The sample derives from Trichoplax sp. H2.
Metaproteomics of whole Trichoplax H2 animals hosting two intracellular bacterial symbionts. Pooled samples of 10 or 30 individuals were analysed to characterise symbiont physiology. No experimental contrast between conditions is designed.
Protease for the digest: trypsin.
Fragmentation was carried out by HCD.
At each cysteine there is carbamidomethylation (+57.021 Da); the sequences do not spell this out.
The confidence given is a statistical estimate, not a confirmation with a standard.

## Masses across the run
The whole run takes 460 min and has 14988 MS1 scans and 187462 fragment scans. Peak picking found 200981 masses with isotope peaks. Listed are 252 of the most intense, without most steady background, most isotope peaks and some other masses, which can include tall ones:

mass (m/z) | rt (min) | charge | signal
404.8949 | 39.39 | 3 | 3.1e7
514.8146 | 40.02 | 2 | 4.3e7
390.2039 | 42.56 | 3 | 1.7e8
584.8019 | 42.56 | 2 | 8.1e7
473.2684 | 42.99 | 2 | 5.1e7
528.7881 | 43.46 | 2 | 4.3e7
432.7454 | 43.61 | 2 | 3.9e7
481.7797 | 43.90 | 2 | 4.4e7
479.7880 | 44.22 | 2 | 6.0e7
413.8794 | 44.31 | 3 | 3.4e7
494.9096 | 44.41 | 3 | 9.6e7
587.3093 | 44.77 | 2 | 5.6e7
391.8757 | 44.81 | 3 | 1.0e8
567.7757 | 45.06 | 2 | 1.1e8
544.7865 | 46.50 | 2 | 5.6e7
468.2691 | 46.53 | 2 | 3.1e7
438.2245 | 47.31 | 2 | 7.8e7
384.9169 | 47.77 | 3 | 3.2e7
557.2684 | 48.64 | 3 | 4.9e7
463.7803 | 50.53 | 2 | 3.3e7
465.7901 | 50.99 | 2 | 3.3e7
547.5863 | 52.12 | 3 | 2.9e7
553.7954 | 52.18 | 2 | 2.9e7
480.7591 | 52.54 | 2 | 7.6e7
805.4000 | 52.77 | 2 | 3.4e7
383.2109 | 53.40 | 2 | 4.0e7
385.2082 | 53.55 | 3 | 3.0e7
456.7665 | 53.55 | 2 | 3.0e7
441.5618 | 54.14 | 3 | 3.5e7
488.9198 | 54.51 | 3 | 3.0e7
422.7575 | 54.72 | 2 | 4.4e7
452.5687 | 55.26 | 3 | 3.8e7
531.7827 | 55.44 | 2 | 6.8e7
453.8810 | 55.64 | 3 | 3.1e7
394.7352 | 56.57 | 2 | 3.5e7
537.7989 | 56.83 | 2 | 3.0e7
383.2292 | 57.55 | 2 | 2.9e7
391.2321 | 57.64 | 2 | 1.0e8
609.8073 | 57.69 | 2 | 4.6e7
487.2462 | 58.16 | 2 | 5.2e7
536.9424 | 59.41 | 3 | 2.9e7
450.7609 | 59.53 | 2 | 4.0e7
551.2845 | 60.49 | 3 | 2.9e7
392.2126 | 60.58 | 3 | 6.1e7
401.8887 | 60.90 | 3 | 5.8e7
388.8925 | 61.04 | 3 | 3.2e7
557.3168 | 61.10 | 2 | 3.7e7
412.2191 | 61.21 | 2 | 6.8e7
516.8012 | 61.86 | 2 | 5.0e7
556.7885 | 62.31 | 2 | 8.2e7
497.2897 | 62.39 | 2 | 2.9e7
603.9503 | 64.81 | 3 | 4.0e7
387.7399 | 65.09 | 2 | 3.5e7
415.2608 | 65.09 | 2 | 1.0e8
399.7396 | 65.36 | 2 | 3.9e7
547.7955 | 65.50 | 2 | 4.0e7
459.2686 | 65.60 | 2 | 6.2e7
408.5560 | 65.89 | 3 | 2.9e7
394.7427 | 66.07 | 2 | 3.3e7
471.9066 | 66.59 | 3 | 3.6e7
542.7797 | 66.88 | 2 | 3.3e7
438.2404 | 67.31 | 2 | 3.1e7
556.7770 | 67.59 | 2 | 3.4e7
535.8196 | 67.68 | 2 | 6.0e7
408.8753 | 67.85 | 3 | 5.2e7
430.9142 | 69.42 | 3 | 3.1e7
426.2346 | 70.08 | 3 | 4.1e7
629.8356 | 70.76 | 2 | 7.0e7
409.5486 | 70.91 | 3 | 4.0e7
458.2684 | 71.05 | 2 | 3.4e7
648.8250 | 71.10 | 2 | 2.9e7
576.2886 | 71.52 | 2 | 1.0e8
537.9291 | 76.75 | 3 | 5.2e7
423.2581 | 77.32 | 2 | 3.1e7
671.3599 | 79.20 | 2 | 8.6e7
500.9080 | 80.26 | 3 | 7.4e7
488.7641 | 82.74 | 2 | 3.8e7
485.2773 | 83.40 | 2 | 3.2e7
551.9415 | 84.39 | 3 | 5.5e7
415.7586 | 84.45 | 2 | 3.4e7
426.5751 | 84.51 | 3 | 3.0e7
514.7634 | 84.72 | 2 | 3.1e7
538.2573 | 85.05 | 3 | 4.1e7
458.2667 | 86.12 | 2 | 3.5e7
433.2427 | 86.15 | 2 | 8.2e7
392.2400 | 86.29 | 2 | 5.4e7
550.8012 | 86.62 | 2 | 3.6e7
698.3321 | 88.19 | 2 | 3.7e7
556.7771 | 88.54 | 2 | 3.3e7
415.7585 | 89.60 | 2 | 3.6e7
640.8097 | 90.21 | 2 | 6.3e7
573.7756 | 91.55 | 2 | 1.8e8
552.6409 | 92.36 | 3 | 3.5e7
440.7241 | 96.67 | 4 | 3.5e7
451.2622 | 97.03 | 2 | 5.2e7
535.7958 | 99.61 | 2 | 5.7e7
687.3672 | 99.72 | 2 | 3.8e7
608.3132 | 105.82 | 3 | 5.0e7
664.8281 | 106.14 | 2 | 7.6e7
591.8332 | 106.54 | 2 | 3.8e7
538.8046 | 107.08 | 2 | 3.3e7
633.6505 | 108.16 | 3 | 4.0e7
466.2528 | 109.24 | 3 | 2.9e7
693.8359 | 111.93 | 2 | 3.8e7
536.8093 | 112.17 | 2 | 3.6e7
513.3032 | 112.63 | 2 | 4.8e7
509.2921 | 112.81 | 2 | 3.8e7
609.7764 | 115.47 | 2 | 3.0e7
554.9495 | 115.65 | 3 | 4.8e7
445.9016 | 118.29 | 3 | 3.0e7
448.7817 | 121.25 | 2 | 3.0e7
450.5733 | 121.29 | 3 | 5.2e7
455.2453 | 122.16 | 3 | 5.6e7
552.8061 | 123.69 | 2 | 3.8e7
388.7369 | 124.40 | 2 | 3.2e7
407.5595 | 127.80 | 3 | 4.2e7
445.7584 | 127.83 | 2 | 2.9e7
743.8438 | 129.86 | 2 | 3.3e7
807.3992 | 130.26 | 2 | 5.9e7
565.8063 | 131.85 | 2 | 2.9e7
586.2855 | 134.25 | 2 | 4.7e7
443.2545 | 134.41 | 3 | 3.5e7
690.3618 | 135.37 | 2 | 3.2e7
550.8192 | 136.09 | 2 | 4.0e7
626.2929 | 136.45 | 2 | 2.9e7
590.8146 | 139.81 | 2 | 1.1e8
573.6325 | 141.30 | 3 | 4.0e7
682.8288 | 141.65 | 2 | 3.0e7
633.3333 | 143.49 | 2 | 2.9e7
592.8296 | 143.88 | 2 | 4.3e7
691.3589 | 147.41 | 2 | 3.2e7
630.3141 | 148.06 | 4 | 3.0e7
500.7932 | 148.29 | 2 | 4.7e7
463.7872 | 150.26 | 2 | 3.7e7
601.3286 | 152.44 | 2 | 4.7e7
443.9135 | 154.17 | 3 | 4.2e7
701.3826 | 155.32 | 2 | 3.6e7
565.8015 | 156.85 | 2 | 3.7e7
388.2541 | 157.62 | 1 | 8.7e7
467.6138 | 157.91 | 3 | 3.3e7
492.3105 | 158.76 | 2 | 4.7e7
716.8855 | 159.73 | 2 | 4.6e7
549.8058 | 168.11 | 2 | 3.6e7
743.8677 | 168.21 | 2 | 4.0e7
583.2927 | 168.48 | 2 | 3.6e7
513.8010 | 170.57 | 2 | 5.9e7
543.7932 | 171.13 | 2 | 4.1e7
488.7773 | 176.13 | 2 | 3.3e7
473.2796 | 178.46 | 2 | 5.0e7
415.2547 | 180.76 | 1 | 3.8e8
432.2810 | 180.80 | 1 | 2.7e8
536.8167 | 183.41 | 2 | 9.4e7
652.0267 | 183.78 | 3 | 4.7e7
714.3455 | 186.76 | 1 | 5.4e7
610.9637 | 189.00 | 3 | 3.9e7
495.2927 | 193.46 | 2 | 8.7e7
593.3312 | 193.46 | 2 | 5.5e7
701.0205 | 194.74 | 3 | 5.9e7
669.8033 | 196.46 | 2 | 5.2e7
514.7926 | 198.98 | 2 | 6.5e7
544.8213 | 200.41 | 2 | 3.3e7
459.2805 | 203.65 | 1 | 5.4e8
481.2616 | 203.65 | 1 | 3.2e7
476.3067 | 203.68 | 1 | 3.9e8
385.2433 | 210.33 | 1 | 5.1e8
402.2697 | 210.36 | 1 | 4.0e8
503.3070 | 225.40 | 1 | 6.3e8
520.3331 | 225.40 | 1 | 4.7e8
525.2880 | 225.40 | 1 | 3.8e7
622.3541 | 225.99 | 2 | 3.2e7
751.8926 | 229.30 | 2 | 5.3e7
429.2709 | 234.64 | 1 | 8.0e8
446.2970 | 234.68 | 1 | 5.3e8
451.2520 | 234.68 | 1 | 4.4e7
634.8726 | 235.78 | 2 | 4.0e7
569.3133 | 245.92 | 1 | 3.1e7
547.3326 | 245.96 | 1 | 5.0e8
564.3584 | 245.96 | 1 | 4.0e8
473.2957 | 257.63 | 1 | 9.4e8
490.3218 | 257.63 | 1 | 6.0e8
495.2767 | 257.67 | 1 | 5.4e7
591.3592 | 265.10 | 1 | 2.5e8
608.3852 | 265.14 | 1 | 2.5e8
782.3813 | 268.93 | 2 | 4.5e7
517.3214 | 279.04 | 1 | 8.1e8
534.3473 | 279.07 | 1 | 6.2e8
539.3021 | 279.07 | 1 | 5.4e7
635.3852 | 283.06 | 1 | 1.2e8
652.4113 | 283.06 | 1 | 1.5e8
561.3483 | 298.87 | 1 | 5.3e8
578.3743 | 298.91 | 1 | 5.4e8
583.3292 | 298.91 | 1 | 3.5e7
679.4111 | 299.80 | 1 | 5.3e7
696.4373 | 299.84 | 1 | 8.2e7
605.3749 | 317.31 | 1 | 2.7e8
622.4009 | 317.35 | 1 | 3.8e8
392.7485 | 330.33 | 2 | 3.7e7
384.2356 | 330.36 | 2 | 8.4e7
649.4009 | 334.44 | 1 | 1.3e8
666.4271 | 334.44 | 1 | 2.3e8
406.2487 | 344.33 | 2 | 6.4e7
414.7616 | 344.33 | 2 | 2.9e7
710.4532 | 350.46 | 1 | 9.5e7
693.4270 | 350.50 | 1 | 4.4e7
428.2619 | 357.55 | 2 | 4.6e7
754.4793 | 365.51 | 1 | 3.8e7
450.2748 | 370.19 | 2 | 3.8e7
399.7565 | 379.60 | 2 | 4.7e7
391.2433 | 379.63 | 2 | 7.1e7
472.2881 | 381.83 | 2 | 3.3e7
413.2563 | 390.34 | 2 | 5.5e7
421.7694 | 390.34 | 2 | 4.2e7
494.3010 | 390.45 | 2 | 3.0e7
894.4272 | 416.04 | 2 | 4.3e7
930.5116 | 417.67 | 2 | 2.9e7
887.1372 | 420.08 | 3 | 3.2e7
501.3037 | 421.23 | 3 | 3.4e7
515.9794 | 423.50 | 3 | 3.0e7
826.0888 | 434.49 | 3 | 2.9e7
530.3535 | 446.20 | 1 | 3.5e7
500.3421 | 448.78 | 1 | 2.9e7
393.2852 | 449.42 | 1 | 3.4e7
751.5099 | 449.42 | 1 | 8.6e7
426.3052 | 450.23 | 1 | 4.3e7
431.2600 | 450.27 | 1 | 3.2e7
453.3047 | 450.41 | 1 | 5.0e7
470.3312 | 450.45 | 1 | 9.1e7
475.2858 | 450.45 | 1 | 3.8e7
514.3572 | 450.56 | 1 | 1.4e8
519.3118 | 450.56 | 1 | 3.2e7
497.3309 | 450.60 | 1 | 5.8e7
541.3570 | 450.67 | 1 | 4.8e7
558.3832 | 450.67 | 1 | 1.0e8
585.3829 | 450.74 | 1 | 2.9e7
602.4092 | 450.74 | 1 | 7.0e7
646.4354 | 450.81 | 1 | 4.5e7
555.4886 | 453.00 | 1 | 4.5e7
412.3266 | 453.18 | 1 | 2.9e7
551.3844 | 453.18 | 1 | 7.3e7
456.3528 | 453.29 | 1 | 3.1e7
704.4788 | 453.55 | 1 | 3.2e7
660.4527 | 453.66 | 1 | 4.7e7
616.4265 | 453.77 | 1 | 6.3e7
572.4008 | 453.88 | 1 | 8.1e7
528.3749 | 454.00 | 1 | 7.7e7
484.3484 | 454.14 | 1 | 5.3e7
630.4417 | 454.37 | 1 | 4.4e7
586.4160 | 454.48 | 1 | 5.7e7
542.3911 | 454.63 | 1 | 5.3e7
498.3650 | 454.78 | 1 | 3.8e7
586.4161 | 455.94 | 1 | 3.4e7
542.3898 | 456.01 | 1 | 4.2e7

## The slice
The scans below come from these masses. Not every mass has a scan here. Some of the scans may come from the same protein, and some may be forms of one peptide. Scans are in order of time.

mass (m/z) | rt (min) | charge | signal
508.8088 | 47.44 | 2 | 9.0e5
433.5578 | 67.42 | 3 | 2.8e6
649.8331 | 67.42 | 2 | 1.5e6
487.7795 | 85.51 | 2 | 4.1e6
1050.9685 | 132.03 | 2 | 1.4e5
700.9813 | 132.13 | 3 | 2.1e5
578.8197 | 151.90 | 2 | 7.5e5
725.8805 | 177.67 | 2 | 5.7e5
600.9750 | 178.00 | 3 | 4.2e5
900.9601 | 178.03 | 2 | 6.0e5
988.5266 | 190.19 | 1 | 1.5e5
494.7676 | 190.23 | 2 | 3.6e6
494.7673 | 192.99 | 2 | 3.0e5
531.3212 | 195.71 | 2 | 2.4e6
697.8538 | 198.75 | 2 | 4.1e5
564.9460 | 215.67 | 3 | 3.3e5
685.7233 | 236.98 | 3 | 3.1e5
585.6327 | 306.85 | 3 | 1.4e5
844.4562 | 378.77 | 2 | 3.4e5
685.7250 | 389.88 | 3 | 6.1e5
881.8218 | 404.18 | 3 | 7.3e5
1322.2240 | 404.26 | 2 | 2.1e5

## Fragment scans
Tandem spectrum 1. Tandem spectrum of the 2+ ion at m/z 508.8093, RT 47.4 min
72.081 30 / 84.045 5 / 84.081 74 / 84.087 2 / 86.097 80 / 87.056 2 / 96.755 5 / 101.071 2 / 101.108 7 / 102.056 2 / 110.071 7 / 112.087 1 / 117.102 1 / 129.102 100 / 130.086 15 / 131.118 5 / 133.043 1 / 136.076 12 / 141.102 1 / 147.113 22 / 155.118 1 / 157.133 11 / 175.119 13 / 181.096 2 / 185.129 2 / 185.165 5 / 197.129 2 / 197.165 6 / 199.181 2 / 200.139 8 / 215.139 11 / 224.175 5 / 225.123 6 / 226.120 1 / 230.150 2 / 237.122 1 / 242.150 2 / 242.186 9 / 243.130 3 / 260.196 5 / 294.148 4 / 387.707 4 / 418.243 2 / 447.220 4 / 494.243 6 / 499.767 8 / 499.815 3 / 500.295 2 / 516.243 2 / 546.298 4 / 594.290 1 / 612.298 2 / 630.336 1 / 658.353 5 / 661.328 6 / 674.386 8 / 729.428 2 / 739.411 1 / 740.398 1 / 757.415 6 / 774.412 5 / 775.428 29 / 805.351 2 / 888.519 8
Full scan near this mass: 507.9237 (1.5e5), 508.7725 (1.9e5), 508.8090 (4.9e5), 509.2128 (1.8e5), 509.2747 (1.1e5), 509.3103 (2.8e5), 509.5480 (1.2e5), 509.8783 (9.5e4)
Shortlist:
#1 KLTGSGNVIK | 99%
Peaks accounted for: 72.081 Imm-V | 84.081 Imm-K-NH3 | 86.097 Imm-L/I | 87.056 Imm-N | 101.108 a1 | 129.102 y1-H2O | 130.086 y1-NH3 | 147.113 y1 | 224.175 b2-H2O | 242.186 b2 | 260.196 y2 | 500.295 precursor-NH3++ | 658.353 b7 | 674.386 y7 | 729.428 a8 | 739.411 b8-H2O | 740.398 b8-NH3 | 757.415 b8 | 775.428 y8 | 888.519 y9

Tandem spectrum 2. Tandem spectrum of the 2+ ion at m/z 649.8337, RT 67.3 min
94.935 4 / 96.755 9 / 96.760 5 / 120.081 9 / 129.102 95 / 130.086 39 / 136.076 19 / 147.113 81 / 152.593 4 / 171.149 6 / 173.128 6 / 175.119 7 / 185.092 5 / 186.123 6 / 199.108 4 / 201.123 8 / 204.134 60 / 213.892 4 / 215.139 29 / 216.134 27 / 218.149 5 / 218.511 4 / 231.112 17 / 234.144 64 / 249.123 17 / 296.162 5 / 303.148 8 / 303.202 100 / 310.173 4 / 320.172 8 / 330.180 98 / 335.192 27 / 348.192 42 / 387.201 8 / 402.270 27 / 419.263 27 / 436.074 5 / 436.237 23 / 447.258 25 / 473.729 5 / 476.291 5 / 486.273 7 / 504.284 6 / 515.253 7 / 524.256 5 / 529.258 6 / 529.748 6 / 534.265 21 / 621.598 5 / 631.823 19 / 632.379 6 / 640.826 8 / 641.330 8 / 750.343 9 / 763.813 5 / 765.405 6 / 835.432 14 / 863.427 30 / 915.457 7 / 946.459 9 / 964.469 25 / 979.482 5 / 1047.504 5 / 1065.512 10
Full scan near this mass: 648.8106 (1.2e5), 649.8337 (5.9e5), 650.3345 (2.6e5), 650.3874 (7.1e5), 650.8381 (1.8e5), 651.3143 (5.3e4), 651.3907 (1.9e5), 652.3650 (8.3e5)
Shortlist:
#1 YRVDESITTSK | 99%
Peaks accounted for: 129.102 y1-H2O | 130.086 y1-NH3 | 136.076 Imm-Y | 147.113 y1 | 216.134 y2-H2O | 234.144 y2 | 303.148 b2-NH3 | 310.173 y6-NH3++ | 320.172 b2 | 335.192 y3 | 436.237 y4 | 473.729 b8-H2O++ | 524.256 b9-H2O++ | 534.265 b4 | 640.826 precursor-H2O++ | 641.330 precursor-NH3++ | 750.343 b6 | 765.405 y7 | 835.432 a7 | 863.427 b7 | 946.459 b8-H2O | 964.469 b8 | 979.482 y9 | 1047.504 b9-H2O | 1065.512 b9

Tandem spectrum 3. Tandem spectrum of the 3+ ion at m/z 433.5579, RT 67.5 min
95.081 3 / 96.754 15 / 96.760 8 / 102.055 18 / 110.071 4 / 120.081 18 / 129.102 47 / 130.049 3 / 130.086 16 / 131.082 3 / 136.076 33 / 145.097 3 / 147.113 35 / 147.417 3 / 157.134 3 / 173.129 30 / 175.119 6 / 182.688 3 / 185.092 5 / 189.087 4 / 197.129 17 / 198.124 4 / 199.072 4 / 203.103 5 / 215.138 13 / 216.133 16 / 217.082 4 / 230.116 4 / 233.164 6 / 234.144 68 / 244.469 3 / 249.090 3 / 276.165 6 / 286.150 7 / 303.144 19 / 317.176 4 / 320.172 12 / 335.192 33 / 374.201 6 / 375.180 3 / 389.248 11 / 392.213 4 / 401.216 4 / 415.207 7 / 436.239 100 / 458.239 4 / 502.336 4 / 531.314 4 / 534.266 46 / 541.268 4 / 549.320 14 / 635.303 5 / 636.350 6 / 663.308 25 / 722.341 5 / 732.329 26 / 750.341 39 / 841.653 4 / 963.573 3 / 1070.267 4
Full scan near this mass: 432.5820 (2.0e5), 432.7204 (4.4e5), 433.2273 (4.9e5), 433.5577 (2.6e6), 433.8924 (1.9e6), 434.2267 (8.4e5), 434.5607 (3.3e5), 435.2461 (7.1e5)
The same neutral mass as scan 2, at another charge and at about the same time. Recurring here: scan 2's b2, b4, b6, y1, y2, y3 and y4.
Shortlist:
#1 YRVDESITTSK | 99%
Peaks accounted for: 102.055 Imm-E | 129.102 y1-H2O | 130.086 y1-NH3 | 136.076 Imm-Y | 147.113 y1 | 185.092 int(TT-H2O) | 189.087 int(TS) | 197.129 int(IT-H2O) | 199.072 int(ES-H2O) | 203.103 int(TT) | 215.138 int(IT) | 216.133 y2-H2O | 217.082 int(ES) | 234.144 y2 | 303.144 b2-NH3 | 320.172 b2 | 335.192 y3 | 374.201 y7-H2O++ | 436.239 y4 | 531.314 y5-H2O | 534.266 b4 | 549.320 y5 | 636.350 y6 | 663.308 b5 | 722.341 a6 | 732.329 b6-H2O | 750.341 b6

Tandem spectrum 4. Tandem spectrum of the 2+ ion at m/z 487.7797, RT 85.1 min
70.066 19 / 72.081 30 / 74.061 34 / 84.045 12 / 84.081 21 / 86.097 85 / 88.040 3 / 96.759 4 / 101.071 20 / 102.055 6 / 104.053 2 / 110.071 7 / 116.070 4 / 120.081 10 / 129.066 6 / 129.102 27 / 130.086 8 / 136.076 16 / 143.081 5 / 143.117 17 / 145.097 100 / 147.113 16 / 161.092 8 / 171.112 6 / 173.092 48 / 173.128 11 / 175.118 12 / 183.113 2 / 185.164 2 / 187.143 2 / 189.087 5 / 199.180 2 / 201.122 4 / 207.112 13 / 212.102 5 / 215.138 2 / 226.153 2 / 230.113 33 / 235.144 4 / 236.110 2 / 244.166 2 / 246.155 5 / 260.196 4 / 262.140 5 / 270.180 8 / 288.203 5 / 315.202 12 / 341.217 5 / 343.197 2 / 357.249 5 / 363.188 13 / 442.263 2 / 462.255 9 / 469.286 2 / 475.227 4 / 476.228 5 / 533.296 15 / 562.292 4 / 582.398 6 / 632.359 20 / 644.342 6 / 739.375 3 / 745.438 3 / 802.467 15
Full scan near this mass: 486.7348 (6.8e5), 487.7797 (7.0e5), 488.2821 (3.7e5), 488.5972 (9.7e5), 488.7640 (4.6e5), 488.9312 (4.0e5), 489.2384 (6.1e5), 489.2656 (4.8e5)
Shortlist:
#1 TAGIVAVTDK | 99%
Peaks accounted for: 72.081 Imm-V | 74.061 a1 | 84.081 Imm-K-NH3 | 86.097 Imm-L/I | 88.040 Imm-D | 101.071 int(AG-CO) | 129.066 int(AG) | 129.102 y1-H2O | 130.086 y1-NH3 | 143.117 int(GI-CO) | 145.097 a2 | 147.113 y1 | 171.112 int(GI) | 173.092 b2 | 173.128 int(VT-CO) | 183.113 int(VT-H2O) | 201.122 int(VT) | 212.102 b3-H2O | 230.113 b3 | 262.140 y2 | 270.180 int(GIV) | 315.202 a4 | 341.217 int(AGIV) | 343.197 b4 | 363.188 y3 | 442.263 b5 | 462.255 y4 | 533.296 y5 | 632.359 y6 | 745.438 y7 | 802.467 y8

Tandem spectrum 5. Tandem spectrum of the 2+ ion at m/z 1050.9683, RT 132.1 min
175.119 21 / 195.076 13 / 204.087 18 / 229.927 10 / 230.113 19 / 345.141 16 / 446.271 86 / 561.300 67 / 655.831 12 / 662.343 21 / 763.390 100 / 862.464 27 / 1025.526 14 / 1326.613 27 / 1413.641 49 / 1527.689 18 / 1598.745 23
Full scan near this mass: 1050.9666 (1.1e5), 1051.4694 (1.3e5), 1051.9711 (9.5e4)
Shortlist:
#1 TQDGTANSGEDYVTTN(+0.98)GTLR | 99%
Peaks accounted for: 175.119 y1 | 230.113 b2 | 345.141 b3 | 446.271 y4 | 561.300 y5 | 662.343 y6 | 763.390 y7 | 862.464 y8 | 1025.526 y9 | 1326.613 y12 | 1413.641 y13 | 1527.689 y14 | 1598.745 y15

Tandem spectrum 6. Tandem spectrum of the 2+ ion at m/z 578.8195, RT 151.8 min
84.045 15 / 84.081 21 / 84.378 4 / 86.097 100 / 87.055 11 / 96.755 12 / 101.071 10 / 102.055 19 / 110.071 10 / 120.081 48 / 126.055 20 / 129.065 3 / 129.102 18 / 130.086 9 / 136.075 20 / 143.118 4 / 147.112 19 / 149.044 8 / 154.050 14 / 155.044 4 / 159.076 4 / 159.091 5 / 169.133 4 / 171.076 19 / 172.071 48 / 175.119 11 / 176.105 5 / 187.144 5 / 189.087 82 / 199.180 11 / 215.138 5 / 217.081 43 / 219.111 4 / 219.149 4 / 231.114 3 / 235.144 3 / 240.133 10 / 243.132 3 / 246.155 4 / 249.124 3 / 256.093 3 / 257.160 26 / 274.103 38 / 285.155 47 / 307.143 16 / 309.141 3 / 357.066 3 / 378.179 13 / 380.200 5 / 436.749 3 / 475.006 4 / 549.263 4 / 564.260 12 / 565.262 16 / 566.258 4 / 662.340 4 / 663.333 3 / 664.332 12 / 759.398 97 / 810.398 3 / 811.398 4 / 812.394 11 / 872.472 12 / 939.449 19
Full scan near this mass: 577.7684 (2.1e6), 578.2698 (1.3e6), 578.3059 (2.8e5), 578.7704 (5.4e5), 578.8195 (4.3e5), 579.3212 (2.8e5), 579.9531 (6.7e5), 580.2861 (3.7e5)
Shortlist:
#1 GNILPLSTGER | 99%
Peaks accounted for: 84.045 Imm-E-H2O | 86.097 Imm-L/I | 87.055 Imm-N | 102.055 Imm-E | 155.044 b2-NH3 | 172.071 b2 | 175.119 y1 | 257.160 a3 | 285.155 b3 | 380.200 y7++ | 436.749 y8++ | 549.263 y5 | 662.340 y6 | 759.398 y7 | 872.472 y8
Likely also present: SEGAFVWACK [z=2] - 147.112 y1 | 217.081 b2 | 274.103 b3 | 307.143 y2 | 378.179 y3 | 564.260 y4 | 810.398 y6

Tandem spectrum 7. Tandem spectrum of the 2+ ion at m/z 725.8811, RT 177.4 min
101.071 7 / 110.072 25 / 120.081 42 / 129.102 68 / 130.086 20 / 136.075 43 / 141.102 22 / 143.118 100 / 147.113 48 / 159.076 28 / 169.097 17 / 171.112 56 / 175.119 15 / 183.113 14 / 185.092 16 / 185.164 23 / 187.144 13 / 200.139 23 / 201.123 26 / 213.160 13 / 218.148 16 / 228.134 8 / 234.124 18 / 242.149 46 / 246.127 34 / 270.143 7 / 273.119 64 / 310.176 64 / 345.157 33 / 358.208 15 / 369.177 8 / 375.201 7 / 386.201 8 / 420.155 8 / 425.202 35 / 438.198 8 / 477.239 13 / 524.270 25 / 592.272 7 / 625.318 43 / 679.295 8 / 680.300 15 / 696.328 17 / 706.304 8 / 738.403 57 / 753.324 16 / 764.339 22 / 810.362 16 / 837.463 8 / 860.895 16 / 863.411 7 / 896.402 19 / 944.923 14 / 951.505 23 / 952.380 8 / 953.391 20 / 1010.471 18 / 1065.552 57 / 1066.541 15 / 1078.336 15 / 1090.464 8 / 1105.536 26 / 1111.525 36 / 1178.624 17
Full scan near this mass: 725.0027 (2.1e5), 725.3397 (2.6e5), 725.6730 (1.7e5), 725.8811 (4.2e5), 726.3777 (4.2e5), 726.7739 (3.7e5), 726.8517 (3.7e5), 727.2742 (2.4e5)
Shortlist:
#1 TGNLNNVLTVDYK | 99%
Peaks accounted for: 129.102 y1-H2O | 130.086 y1-NH3 | 136.075 Imm-Y | 147.113 y1 | 159.076 b2 | 273.119 b3 | 310.176 y2 | 358.208 a4 | 369.177 b4-NH3 | 386.201 b4 | 425.202 y3 | 524.270 y4 | 625.318 y5 | 696.328 b7-NH3 | 738.403 y6 | 837.463 y7 | 951.505 y8 | 1065.552 y9
Likely also present: GLAVTFVSSQEDAK [z=2] - 171.112 b2 | 218.148 y2 | 242.149 b3 | 764.339 y7 | 863.411 y8 | 1010.471 y9 | 1111.525 y10

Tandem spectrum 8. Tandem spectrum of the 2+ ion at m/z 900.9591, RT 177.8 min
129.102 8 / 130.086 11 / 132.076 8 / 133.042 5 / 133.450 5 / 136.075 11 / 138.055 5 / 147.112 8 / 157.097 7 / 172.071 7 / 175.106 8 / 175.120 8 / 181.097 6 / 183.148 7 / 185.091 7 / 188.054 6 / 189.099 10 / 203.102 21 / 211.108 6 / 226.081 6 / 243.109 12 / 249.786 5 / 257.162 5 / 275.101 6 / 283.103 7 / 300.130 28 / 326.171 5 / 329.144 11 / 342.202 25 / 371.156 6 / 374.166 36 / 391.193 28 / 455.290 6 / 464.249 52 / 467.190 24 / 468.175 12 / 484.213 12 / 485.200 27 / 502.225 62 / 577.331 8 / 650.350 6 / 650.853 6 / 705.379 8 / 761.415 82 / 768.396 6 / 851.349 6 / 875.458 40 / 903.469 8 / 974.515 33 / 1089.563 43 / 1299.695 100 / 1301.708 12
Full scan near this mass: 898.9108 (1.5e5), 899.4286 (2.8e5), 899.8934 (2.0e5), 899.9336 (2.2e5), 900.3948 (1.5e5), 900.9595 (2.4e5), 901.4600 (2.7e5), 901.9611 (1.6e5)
Shortlist:
#1 TTGNQPIDVNPSLGPYK | 99%
Peaks accounted for: 129.102 y1-H2O | 130.086 y1-NH3 | 136.075 Imm-Y | 147.112 y1 | 172.071 int(GN) | 175.106 a2 | 185.091 b2-H2O | 203.102 b2 | 243.109 int(NQ) | 300.130 int(GNQ) | 326.171 int(PID) | 329.144 int(DVN) | 374.166 b4 | 464.249 y4 | 484.213 b5-H2O | 485.200 b5-NH3 | 502.225 b5 | 577.331 y5 | 650.350 y12++ | 650.853 y12++ iso1 | 705.379 y13-H2O++ | 761.415 y7 | 875.458 y8 | 974.515 y9 | 1089.563 y10 | 1299.695 y12

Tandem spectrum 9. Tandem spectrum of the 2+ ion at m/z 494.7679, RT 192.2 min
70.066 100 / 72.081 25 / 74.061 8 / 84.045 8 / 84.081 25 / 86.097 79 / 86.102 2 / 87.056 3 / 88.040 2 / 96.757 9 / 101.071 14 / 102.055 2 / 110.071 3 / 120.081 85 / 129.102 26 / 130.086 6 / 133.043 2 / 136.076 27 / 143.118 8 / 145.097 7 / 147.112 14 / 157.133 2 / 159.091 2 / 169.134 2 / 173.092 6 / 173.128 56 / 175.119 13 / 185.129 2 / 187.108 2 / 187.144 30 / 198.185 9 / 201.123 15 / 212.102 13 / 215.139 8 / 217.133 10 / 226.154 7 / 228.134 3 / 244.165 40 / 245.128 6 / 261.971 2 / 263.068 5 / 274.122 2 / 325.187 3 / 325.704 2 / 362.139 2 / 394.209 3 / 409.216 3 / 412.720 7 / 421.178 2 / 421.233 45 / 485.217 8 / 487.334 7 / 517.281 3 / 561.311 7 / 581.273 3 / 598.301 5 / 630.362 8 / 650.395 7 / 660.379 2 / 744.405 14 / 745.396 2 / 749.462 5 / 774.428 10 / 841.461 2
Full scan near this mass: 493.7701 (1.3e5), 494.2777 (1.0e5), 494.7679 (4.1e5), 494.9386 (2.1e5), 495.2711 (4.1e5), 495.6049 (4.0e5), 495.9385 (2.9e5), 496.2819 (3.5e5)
Shortlist:
#1 FPNLCIPK | 99%
Peaks accounted for: 70.066 Imm-P | 84.081 Imm-K-NH3 | 86.097 Imm-L/I | 87.056 Imm-N | 120.081 Imm-F | 129.102 y1-H2O | 130.086 y1-NH3 | 133.043 Imm-C(cam) | 147.112 y1 | 212.102 int(PN) | 217.133 a2 | 226.154 y2-H2O | 228.134 int(NL) | 244.165 y2 | 245.128 b2 | 274.122 int(LC) | 325.187 int(PNL) | 412.720 y7-NH3++ | 421.233 y7++ | 485.217 int(PNLC) | 517.281 y4 | 598.301 int(PNLCI) | 630.362 y5 | 744.405 y6 | 841.461 y7

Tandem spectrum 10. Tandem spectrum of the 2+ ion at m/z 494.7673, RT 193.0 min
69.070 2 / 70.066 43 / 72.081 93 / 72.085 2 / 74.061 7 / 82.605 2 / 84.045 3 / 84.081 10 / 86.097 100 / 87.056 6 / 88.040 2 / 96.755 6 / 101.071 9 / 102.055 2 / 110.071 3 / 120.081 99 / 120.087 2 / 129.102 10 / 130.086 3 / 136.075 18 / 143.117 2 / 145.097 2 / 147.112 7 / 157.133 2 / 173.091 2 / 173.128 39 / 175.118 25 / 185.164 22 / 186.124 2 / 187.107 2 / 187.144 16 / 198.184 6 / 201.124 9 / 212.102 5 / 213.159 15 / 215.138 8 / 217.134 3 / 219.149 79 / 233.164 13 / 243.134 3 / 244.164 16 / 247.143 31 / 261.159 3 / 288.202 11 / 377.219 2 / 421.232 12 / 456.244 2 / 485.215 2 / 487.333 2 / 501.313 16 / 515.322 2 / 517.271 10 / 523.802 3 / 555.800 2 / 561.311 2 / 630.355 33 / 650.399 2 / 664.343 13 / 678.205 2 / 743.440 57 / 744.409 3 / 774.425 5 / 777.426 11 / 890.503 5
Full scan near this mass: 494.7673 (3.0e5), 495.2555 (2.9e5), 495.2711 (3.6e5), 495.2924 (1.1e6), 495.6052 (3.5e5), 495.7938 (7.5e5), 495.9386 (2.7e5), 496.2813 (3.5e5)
The same precursor as scan 9. The peaks in common include scan 9's y1, y2, y4, y5, y6 and y7++.
Shortlist:
#1 FPNLCIPK | 99%
Peaks accounted for: 70.066 Imm-P | 84.081 Imm-K-NH3 | 86.097 Imm-L/I | 87.056 Imm-N | 120.081 Imm-F | 129.102 y1-H2O | 130.086 y1-NH3 | 147.112 y1 | 217.134 a2 | 244.164 y2 | 421.232 y7++ | 485.215 int(PNLC) | 517.271 y4 | 630.355 y5 | 744.409 y6

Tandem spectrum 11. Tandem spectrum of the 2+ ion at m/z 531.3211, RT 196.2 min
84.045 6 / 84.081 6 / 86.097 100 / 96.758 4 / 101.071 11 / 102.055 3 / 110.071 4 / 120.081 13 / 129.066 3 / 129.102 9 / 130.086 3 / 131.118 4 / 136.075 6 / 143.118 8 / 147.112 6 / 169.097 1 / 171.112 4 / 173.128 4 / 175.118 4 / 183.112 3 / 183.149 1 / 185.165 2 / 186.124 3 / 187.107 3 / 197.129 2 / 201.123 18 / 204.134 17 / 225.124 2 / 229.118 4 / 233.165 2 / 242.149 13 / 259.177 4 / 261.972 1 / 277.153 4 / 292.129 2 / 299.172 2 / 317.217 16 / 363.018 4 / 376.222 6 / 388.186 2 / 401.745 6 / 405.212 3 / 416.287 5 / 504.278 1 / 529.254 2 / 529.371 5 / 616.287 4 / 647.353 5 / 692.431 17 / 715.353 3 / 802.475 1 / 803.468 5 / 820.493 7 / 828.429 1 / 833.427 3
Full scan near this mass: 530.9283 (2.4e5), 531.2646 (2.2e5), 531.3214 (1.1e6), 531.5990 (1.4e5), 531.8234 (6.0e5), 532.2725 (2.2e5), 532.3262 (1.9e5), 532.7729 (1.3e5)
Shortlist:
#1 AGLQYLVIGK | 99%
Peaks accounted for: 84.045 Imm-Q-NH3 | 84.081 Imm-K-NH3 | 86.097 Imm-L/I | 101.071 a2 | 129.066 b2 | 129.102 y1-H2O | 130.086 y1-NH3 | 136.075 Imm-Y | 143.118 int(GL-CO) | 147.112 y1 | 171.112 int(GL) | 186.124 y2-H2O | 187.107 y2-NH3 | 204.134 y2 | 242.149 b3 | 277.153 int(YL) | 292.129 int(QY) | 299.172 int(GLQ) | 317.217 y3 | 376.222 int(YLV) | 405.212 int(LQY) | 416.287 y4 | 504.278 int(QYLV) | 529.371 y5 | 692.431 y6 | 803.468 y7-NH3 | 820.493 y7

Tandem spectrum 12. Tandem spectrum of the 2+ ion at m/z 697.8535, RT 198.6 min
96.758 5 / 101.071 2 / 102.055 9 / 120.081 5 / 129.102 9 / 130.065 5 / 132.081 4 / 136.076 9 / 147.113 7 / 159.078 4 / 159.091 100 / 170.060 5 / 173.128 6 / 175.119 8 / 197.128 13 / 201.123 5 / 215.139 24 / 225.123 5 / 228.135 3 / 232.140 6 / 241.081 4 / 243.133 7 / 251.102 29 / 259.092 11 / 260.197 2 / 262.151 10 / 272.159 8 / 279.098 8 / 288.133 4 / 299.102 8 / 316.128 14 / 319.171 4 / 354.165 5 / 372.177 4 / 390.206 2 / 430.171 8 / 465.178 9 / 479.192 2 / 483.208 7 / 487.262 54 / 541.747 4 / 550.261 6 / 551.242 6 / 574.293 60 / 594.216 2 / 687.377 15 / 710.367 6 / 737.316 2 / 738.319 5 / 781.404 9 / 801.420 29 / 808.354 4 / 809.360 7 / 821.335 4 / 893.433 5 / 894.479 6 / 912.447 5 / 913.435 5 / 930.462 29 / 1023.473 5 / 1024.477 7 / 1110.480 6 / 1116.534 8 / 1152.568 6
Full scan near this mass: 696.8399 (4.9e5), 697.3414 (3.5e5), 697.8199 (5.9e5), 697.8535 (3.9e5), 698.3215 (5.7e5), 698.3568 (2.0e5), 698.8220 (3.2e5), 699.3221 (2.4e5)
Shortlist:
#1 EIEELASYEALK | 99%
Peaks accounted for: 102.055 a1 | 129.102 y1-H2O | 136.076 Imm-Y | 147.113 y1 | 215.139 a2 | 225.123 b2-H2O | 243.133 b2 | 260.197 y2 | 354.165 b3-H2O | 372.177 b3 | 483.208 b4-H2O | 710.367 y6 | 781.404 y7 | 894.479 y8 | 1152.568 y10
Likely also present: DYWENLSPASGR [z=2] - 175.119 y1 | 232.140 y2 | 279.098 b2 | 319.171 y3 | 390.206 y4 | 465.178 b3 | 487.262 y5 | 574.293 y6 | 594.216 b4 | 687.377 y7 | 801.420 y8 | 930.462 y9 | 1116.534 y10

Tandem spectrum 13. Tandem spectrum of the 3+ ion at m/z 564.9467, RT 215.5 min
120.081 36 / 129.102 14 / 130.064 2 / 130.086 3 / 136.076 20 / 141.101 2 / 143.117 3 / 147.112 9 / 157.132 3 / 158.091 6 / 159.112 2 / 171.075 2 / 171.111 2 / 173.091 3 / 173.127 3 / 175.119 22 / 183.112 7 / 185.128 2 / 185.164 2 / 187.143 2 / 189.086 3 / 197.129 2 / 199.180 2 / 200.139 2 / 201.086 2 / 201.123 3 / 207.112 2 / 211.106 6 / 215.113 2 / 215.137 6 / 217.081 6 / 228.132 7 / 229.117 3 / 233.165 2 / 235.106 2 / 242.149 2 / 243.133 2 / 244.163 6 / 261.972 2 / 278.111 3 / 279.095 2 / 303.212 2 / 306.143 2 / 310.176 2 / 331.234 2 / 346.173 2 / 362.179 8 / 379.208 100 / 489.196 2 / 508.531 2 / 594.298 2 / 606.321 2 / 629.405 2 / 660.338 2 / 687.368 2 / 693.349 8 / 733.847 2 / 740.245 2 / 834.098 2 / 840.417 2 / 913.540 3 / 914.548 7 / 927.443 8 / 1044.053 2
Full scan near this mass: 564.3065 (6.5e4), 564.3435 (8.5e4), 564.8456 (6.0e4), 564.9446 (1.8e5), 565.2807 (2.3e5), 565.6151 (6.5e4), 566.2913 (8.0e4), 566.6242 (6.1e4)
Shortlist:
#1 LNYDLFSFSSTDRK | 99%
Peaks accounted for: 120.081 Imm-F | 129.102 y1-H2O | 130.086 y1-NH3 | 136.076 Imm-Y | 147.112 y1 | 200.139 a2 | 211.106 b2-NH3 | 228.132 b2 | 303.212 y2 | 489.196 b4-NH3 | 594.298 y10++ | 606.321 y5 | 693.349 y6 | 840.417 y7 | 927.443 y8

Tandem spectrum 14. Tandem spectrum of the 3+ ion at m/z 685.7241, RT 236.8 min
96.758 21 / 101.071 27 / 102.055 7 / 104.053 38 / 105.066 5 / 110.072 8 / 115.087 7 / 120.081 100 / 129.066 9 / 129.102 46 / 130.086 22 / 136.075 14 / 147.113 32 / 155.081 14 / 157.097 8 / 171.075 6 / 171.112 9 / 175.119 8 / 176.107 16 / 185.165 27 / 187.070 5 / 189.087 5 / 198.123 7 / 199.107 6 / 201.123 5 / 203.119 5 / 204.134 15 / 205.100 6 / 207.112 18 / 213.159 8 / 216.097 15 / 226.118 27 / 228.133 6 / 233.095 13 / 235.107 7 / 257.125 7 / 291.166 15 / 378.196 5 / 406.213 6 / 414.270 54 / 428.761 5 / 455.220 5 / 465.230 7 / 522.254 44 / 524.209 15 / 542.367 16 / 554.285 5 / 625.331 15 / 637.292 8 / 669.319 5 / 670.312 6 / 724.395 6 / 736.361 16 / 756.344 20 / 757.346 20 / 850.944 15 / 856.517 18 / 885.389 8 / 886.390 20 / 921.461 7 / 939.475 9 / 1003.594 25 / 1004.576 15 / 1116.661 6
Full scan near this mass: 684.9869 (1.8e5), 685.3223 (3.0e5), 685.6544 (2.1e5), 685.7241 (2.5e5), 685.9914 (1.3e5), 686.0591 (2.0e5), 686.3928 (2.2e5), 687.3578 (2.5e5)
Shortlist:
#1 TPQQVAVSQIFSNIKPGIK | 99%
Peaks accounted for: 101.071 Imm-Q | 120.081 Imm-F | 129.102 y1-H2O | 130.086 y1-NH3 | 147.113 y1 | 171.112 a2 | 199.107 b2 | 414.270 y4 | 428.761 y8++ | 455.220 b4 | 542.367 y5 | 554.285 b5 | 625.331 b6 | 724.395 b7 | 856.517 y8 | 921.461 b9-H2O | 939.475 b9 | 1003.594 y9 | 1116.661 y10
Likely also present: IVDGHDVISTMESFGSSSGK [z=3] - 204.134 y2 | 213.159 b2 | 291.166 y3 | 378.196 y4 | 465.230 y5 | 637.292 b6 | 669.319 y7 | 736.361 b7 | 756.344 y8 | 885.389 y9

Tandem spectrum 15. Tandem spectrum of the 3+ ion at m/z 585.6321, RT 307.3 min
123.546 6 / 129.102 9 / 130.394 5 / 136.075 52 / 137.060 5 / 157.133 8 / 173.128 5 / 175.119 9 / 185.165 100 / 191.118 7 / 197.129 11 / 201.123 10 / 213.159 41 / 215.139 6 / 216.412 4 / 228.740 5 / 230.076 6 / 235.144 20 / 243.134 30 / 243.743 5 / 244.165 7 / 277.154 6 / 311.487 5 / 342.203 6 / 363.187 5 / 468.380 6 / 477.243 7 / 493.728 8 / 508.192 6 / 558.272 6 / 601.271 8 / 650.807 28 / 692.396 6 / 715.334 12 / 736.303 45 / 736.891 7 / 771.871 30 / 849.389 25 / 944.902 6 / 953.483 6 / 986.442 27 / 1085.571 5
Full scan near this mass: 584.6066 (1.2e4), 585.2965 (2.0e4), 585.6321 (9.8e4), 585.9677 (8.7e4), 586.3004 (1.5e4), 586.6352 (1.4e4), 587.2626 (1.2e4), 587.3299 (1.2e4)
Shortlist: unknown

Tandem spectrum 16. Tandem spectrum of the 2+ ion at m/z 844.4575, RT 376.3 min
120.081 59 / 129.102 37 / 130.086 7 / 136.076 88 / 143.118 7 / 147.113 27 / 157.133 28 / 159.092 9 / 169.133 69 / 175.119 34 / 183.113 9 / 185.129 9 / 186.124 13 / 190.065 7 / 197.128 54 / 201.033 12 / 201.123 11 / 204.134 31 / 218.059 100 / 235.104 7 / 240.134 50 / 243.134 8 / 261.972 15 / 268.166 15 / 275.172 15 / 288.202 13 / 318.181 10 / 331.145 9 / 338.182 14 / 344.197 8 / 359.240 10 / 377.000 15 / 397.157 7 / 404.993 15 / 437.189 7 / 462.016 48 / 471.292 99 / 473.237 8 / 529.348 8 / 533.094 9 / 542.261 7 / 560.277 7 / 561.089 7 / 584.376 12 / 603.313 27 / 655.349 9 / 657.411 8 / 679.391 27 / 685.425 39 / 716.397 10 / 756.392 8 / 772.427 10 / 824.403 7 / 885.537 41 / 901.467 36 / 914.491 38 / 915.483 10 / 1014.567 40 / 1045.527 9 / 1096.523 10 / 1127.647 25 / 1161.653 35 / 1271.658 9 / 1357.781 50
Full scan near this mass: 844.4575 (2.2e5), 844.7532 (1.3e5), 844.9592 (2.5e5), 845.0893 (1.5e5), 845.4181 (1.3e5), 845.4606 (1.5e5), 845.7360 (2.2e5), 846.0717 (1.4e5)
Shortlist:
#1 GCLPVFESITLPVAGK | 99%
Peaks accounted for: 120.081 Imm-F | 129.102 y1-H2O | 130.086 y1-NH3 | 147.113 y1 | 169.133 int(PV-CO) | 183.113 int(SI-H2O) | 186.124 y2-H2O | 190.065 a2 | 197.128 int(PV) | 201.123 int(SI) | 204.134 y2 | 218.059 b2 | 268.166 int(PVA) | 275.172 y3 | 331.145 b3 | 344.197 int(PVF) | 471.292 y5 | 473.237 int(PVFE) | 584.376 y6 | 679.391 y13++ | 685.425 y7 | 885.537 y9 | 1161.653 y11 | 1357.781 y13

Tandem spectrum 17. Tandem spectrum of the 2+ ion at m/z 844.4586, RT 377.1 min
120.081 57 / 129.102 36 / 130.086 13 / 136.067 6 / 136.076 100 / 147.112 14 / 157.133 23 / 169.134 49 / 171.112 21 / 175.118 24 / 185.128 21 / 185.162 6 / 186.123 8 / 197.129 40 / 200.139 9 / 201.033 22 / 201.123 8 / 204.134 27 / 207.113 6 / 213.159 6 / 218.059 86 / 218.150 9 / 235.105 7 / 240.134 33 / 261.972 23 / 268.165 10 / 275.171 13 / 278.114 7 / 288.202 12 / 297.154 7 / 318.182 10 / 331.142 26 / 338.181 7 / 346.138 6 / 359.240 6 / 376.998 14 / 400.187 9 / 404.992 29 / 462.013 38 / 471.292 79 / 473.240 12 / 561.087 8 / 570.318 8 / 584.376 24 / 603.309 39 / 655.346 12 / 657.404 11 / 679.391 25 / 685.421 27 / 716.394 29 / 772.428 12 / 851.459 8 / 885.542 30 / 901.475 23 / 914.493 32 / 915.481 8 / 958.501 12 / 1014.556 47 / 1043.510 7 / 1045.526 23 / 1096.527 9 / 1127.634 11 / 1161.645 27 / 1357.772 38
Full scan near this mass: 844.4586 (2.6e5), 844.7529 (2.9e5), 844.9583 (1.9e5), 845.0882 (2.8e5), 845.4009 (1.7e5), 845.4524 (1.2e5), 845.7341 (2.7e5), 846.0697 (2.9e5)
Same precursor as scan 16. Recurring here: that scan's y3, y5, y6, y7, y9, y11, y13 and y13++.
Shortlist:
#1 GCLPVFESITLPVAGK | 99%
Peaks accounted for: 120.081 Imm-F | 129.102 y1-H2O | 130.086 y1-NH3 | 147.112 y1 | 186.123 y2-H2O | 204.134 y2 | 218.059 b2 | 268.165 int(PVA) | 275.171 y3 | 331.142 b3 | 471.292 y5 | 473.240 int(PVFE) | 584.376 y6 | 679.391 y13++ | 685.421 y7 | 885.542 y9 | 1161.645 y11 | 1357.772 y13

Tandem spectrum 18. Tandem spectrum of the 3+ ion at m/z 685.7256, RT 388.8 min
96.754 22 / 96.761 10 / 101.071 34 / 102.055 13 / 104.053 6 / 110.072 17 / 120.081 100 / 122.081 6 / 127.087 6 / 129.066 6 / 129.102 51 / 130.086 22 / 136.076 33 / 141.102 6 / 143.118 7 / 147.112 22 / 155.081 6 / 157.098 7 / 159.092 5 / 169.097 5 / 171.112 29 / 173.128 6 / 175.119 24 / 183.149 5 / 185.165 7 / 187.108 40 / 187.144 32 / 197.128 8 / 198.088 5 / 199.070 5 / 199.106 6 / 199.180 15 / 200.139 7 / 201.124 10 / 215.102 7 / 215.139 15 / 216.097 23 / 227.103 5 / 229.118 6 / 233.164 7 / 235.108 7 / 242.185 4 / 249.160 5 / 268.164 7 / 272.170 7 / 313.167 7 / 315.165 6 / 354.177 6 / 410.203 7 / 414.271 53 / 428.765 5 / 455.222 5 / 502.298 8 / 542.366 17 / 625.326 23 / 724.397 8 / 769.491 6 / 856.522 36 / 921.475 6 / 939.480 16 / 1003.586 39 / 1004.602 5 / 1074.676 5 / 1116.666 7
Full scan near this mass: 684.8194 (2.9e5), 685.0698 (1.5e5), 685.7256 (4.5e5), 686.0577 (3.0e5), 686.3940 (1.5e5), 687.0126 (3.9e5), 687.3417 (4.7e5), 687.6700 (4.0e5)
Same precursor as scan 14, but 152 min later. Shared peaks include scan 14's b9, y1, y4, y5, y8, y8++, y9 and y10.
Shortlist:
#1 TPQQVAVSQIFSNIKPGIK | 99%
Peaks accounted for: 101.071 Imm-Q | 120.081 Imm-F | 127.087 int(PG-CO) | 129.102 y1-H2O | 130.086 y1-NH3 | 147.112 y1 | 155.081 int(PG) | 169.097 int(VS-H2O) | 171.112 a2 | 187.108 int(VS) | 198.088 int(SQ-H2O) | 199.106 b2 | 216.097 int(SQ) | 235.108 int(FS) | 242.185 y2-H2O | 268.164 int(PGI) | 315.165 int(VSQ) | 354.177 int(PQQ) | 414.271 y4 | 428.765 y8++ | 455.222 b4 | 502.298 y9++ | 542.366 y5 | 625.326 b6 | 724.397 b7 | 769.491 y7 | 856.522 y8 | 921.475 b9-H2O | 939.480 b9 | 1003.586 y9 | 1116.666 y10

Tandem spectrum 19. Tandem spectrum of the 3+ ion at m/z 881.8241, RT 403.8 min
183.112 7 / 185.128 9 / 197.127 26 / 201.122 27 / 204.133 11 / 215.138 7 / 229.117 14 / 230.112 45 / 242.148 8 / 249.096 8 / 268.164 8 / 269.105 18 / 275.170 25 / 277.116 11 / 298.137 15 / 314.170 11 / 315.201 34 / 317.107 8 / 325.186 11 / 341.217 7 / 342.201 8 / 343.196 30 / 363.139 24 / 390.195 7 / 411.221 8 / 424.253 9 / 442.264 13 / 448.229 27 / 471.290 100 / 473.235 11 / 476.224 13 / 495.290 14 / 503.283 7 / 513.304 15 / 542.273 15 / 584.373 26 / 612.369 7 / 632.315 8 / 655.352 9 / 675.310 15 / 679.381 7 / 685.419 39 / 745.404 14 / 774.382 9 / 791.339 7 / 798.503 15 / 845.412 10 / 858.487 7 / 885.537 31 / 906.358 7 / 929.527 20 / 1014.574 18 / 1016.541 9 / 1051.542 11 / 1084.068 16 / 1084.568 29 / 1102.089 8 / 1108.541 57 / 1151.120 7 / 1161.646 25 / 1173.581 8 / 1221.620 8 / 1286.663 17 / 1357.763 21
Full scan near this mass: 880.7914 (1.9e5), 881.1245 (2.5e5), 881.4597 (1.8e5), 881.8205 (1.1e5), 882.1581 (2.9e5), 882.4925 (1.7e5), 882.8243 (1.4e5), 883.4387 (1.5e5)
Compared with scan 17, this peptide measures about 955.55 Da heavier. Recurring here: scan 17's y3, y5, y6, y7, y9, y11, y13 and y13++. Moved by the same mass: that scan's b2 to 1173.581 (b12 here), b3 to 1286.663 (b13 here).
Shortlist:
#1 TAGIVAVTDKGCLPVFESITLPVAGK | 90%
Peaks accounted for: 183.112 int(VT-H2O) | 197.127 int(PV) | 201.122 int(VT) | 204.133 y2 | 215.138 int(IT) | 230.112 b3 | 242.148 int(AGI) | 268.164 int(PVA) | 275.170 y3 | 277.116 int(FE) | 315.201 a4 | 325.186 b4-H2O | 341.217 int(AGIV) | 343.196 b4 | 424.253 b5-H2O | 442.264 b5 | 471.290 y5 | 473.235 int(PVFE) | 495.290 b6-H2O | 513.304 b6 | 584.373 y6 | 612.369 b7 | 679.381 y13++ | 685.419 y7 | 798.503 y8 | 885.537 y9 | 1014.574 y10 | 1016.541 y19++ | 1151.120 y22++ | 1161.646 y11 | 1173.581 b12 | 1286.663 b13 | 1357.763 y13

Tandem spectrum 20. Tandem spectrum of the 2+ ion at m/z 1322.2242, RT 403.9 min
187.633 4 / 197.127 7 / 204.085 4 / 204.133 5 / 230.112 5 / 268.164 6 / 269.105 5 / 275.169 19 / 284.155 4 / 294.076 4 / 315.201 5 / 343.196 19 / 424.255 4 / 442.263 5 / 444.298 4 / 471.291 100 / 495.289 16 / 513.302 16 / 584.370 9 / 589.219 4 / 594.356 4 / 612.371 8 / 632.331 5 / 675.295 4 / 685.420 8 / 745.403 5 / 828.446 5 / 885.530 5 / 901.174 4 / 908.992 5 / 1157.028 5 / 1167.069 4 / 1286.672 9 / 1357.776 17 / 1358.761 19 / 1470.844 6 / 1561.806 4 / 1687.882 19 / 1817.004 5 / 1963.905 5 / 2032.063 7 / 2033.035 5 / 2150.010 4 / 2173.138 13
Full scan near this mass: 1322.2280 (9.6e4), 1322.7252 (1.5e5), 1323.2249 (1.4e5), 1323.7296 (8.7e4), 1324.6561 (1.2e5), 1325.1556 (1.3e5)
The same neutral mass as scan 19, in a different charge state and at about the same time. The peaks in common include that scan's b13, y2, y3, y5, y6, y7, y9 and y13.
Shortlist:
#1 TAGIVAVTDKGCLPVFESITLPVAGK | 99%
Peaks accounted for: 197.127 int(PV) | 204.133 y2 | 230.112 b3 | 268.164 int(PVA) | 275.169 y3 | 315.201 a4 | 343.196 b4 | 424.255 b5-H2O | 442.263 b5 | 471.291 y5 | 495.289 b6-H2O | 513.302 b6 | 584.370 y6 | 594.356 b7-H2O | 612.371 b7 | 685.420 y7 | 828.446 b9 | 885.530 y9 | 1286.672 b13 | 1357.776 y13 | 1470.844 y14 | 1687.882 y16 | 2032.063 y19 | 2173.138 b21

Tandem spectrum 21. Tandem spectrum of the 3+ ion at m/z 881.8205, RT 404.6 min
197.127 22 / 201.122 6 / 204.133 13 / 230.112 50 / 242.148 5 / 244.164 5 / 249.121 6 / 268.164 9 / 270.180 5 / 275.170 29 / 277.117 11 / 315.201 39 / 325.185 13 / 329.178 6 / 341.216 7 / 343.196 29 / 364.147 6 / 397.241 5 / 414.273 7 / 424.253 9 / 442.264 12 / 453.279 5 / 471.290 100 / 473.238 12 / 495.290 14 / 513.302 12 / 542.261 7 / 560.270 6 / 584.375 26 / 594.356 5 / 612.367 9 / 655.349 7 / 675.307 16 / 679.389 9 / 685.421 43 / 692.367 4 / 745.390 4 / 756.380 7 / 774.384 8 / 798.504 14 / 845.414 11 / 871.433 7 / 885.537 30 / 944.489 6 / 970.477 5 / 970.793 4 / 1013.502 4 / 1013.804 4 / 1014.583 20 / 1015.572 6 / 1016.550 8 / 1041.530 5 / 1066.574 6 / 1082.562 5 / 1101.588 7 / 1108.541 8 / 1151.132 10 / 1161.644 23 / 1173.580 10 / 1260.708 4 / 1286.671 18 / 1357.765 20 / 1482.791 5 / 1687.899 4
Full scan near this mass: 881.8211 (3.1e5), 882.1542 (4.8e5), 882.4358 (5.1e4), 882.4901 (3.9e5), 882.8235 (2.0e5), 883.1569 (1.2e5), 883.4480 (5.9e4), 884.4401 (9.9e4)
The same neutral mass as scan 20, in a different charge state. Recurring here: that scan's y2, y3, y5, y6, y7, y9, y13 and y16.
Shortlist:
#1 TAGIVAVTDKGCLPVFESITLPVAGK | 99%
Peaks accounted for: 197.127 int(PV) | 201.122 int(VT) | 204.133 y2 | 230.112 b3 | 242.148 int(AGI) | 249.121 int(FE-CO) | 268.164 int(PVA) | 270.180 int(GIV) | 275.170 y3 | 277.117 int(FE) | 315.201 a4 | 325.185 b4-H2O | 341.216 int(AGIV) | 343.196 b4 | 364.147 int(FES) | 424.253 b5-H2O | 442.264 b5 | 471.290 y5 | 473.238 int(PVFE) | 495.290 b6-H2O | 513.302 b6 | 560.270 int(PVFES) | 584.375 y6 | 594.356 b7-H2O | 612.367 b7 | 679.389 y13++ | 685.421 y7 | 692.367 b14++ | 798.504 y8 | 871.433 b17-NH3++ | 885.537 y9 | 1014.583 y10 | 1101.588 y21++ | 1151.132 y22++ | 1161.644 y11 | 1173.580 b12 | 1260.708 y12 | 1286.671 b13 | 1357.765 y13 | 1482.791 b15 | 1687.899 y16

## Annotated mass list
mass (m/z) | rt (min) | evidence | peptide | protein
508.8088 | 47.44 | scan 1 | KLTGSGNVIK | Calx-beta domain-containing protein (B3SAK9)
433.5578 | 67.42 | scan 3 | YRVDESITTSK | Uncharacterized protein (B3RPG6)
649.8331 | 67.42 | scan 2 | YRVDESITTSK | Uncharacterized protein (B3RPG6)
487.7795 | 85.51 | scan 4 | TAGIVAVTDK | Uncharacterized protein (B3RPG6)
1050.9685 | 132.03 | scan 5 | TQDGTANSGEDYVTTN(+0.98)GTLR | Calx-beta domain-containing protein (B3SAK9)
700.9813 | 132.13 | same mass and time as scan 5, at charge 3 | TQDGTANSGEDYVTTN(+0.98)GTLR | Calx-beta domain-containing protein (B3SAK9)
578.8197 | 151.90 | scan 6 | GNILPLSTGER | Calx-beta domain-containing protein (B3SAK9)
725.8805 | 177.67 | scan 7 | TGNLNNVLTVDYK | Calx-beta domain-containing protein (B3SAK9)
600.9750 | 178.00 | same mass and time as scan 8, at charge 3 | TTGNQPIDVNPSLGPYK | Calx-beta domain-containing protein (B3SAK9)
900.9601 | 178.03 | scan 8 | TTGNQPIDVNPSLGPYK | Calx-beta domain-containing protein (B3SAK9)
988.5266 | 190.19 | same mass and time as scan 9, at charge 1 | FPNLCIPK | Uncharacterized protein (B3RPG6)
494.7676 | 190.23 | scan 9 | FPNLCIPK | Uncharacterized protein (B3RPG6)
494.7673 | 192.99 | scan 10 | FPNLCIPK | Uncharacterized protein (B3RPG6)
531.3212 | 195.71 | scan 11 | AGLQYLVIGK | Uncharacterized protein (B3RPG6)
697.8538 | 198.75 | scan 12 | EIEELASYEALK | Calx-beta domain-containing protein (B3SAK9)
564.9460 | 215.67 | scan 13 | LNYDLFSFSSTDRK | Uncharacterized protein (B3RPG6)
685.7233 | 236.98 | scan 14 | TPQQVAVSQIFSNIKPGIK | Uncharacterized protein (B3RPG6)
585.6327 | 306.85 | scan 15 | unknown | -
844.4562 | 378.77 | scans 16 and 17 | GCLPVFESITLPVAGK | Uncharacterized protein (B3RPG6)
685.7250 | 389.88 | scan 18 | TPQQVAVSQIFSNIKPGIK | Uncharacterized protein (B3RPG6)
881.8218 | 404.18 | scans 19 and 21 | TAGIVAVTDKGCLPVFESITLPVAGK | Uncharacterized protein (B3RPG6)
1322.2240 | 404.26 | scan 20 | TAGIVAVTDKGCLPVFESITLPVAGK | Uncharacterized protein (B3RPG6)

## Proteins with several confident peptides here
- Scans 1, 5, 6, 7, 8 and 12: 6 peptides of Calx-beta domain-containing protein (TRIADDRAFT_32198, B3SAK9, Trichoplax adhaerens). These scans cover residues 78-88, 359-370, 386-395, 445-477 and 650-666 of its 927 residues.
- Scans 2, 3, 4, 9, 10, 11, 13, 14, 16, 17, 18, 19, 20 and 21: 8 peptides of Uncharacterized protein (TRIADDRAFT_53531, B3RPG6, Trichoplax adhaerens). These scans cover residues 135-145, 156-165, 176-183 and 197-255 of its 318 residues.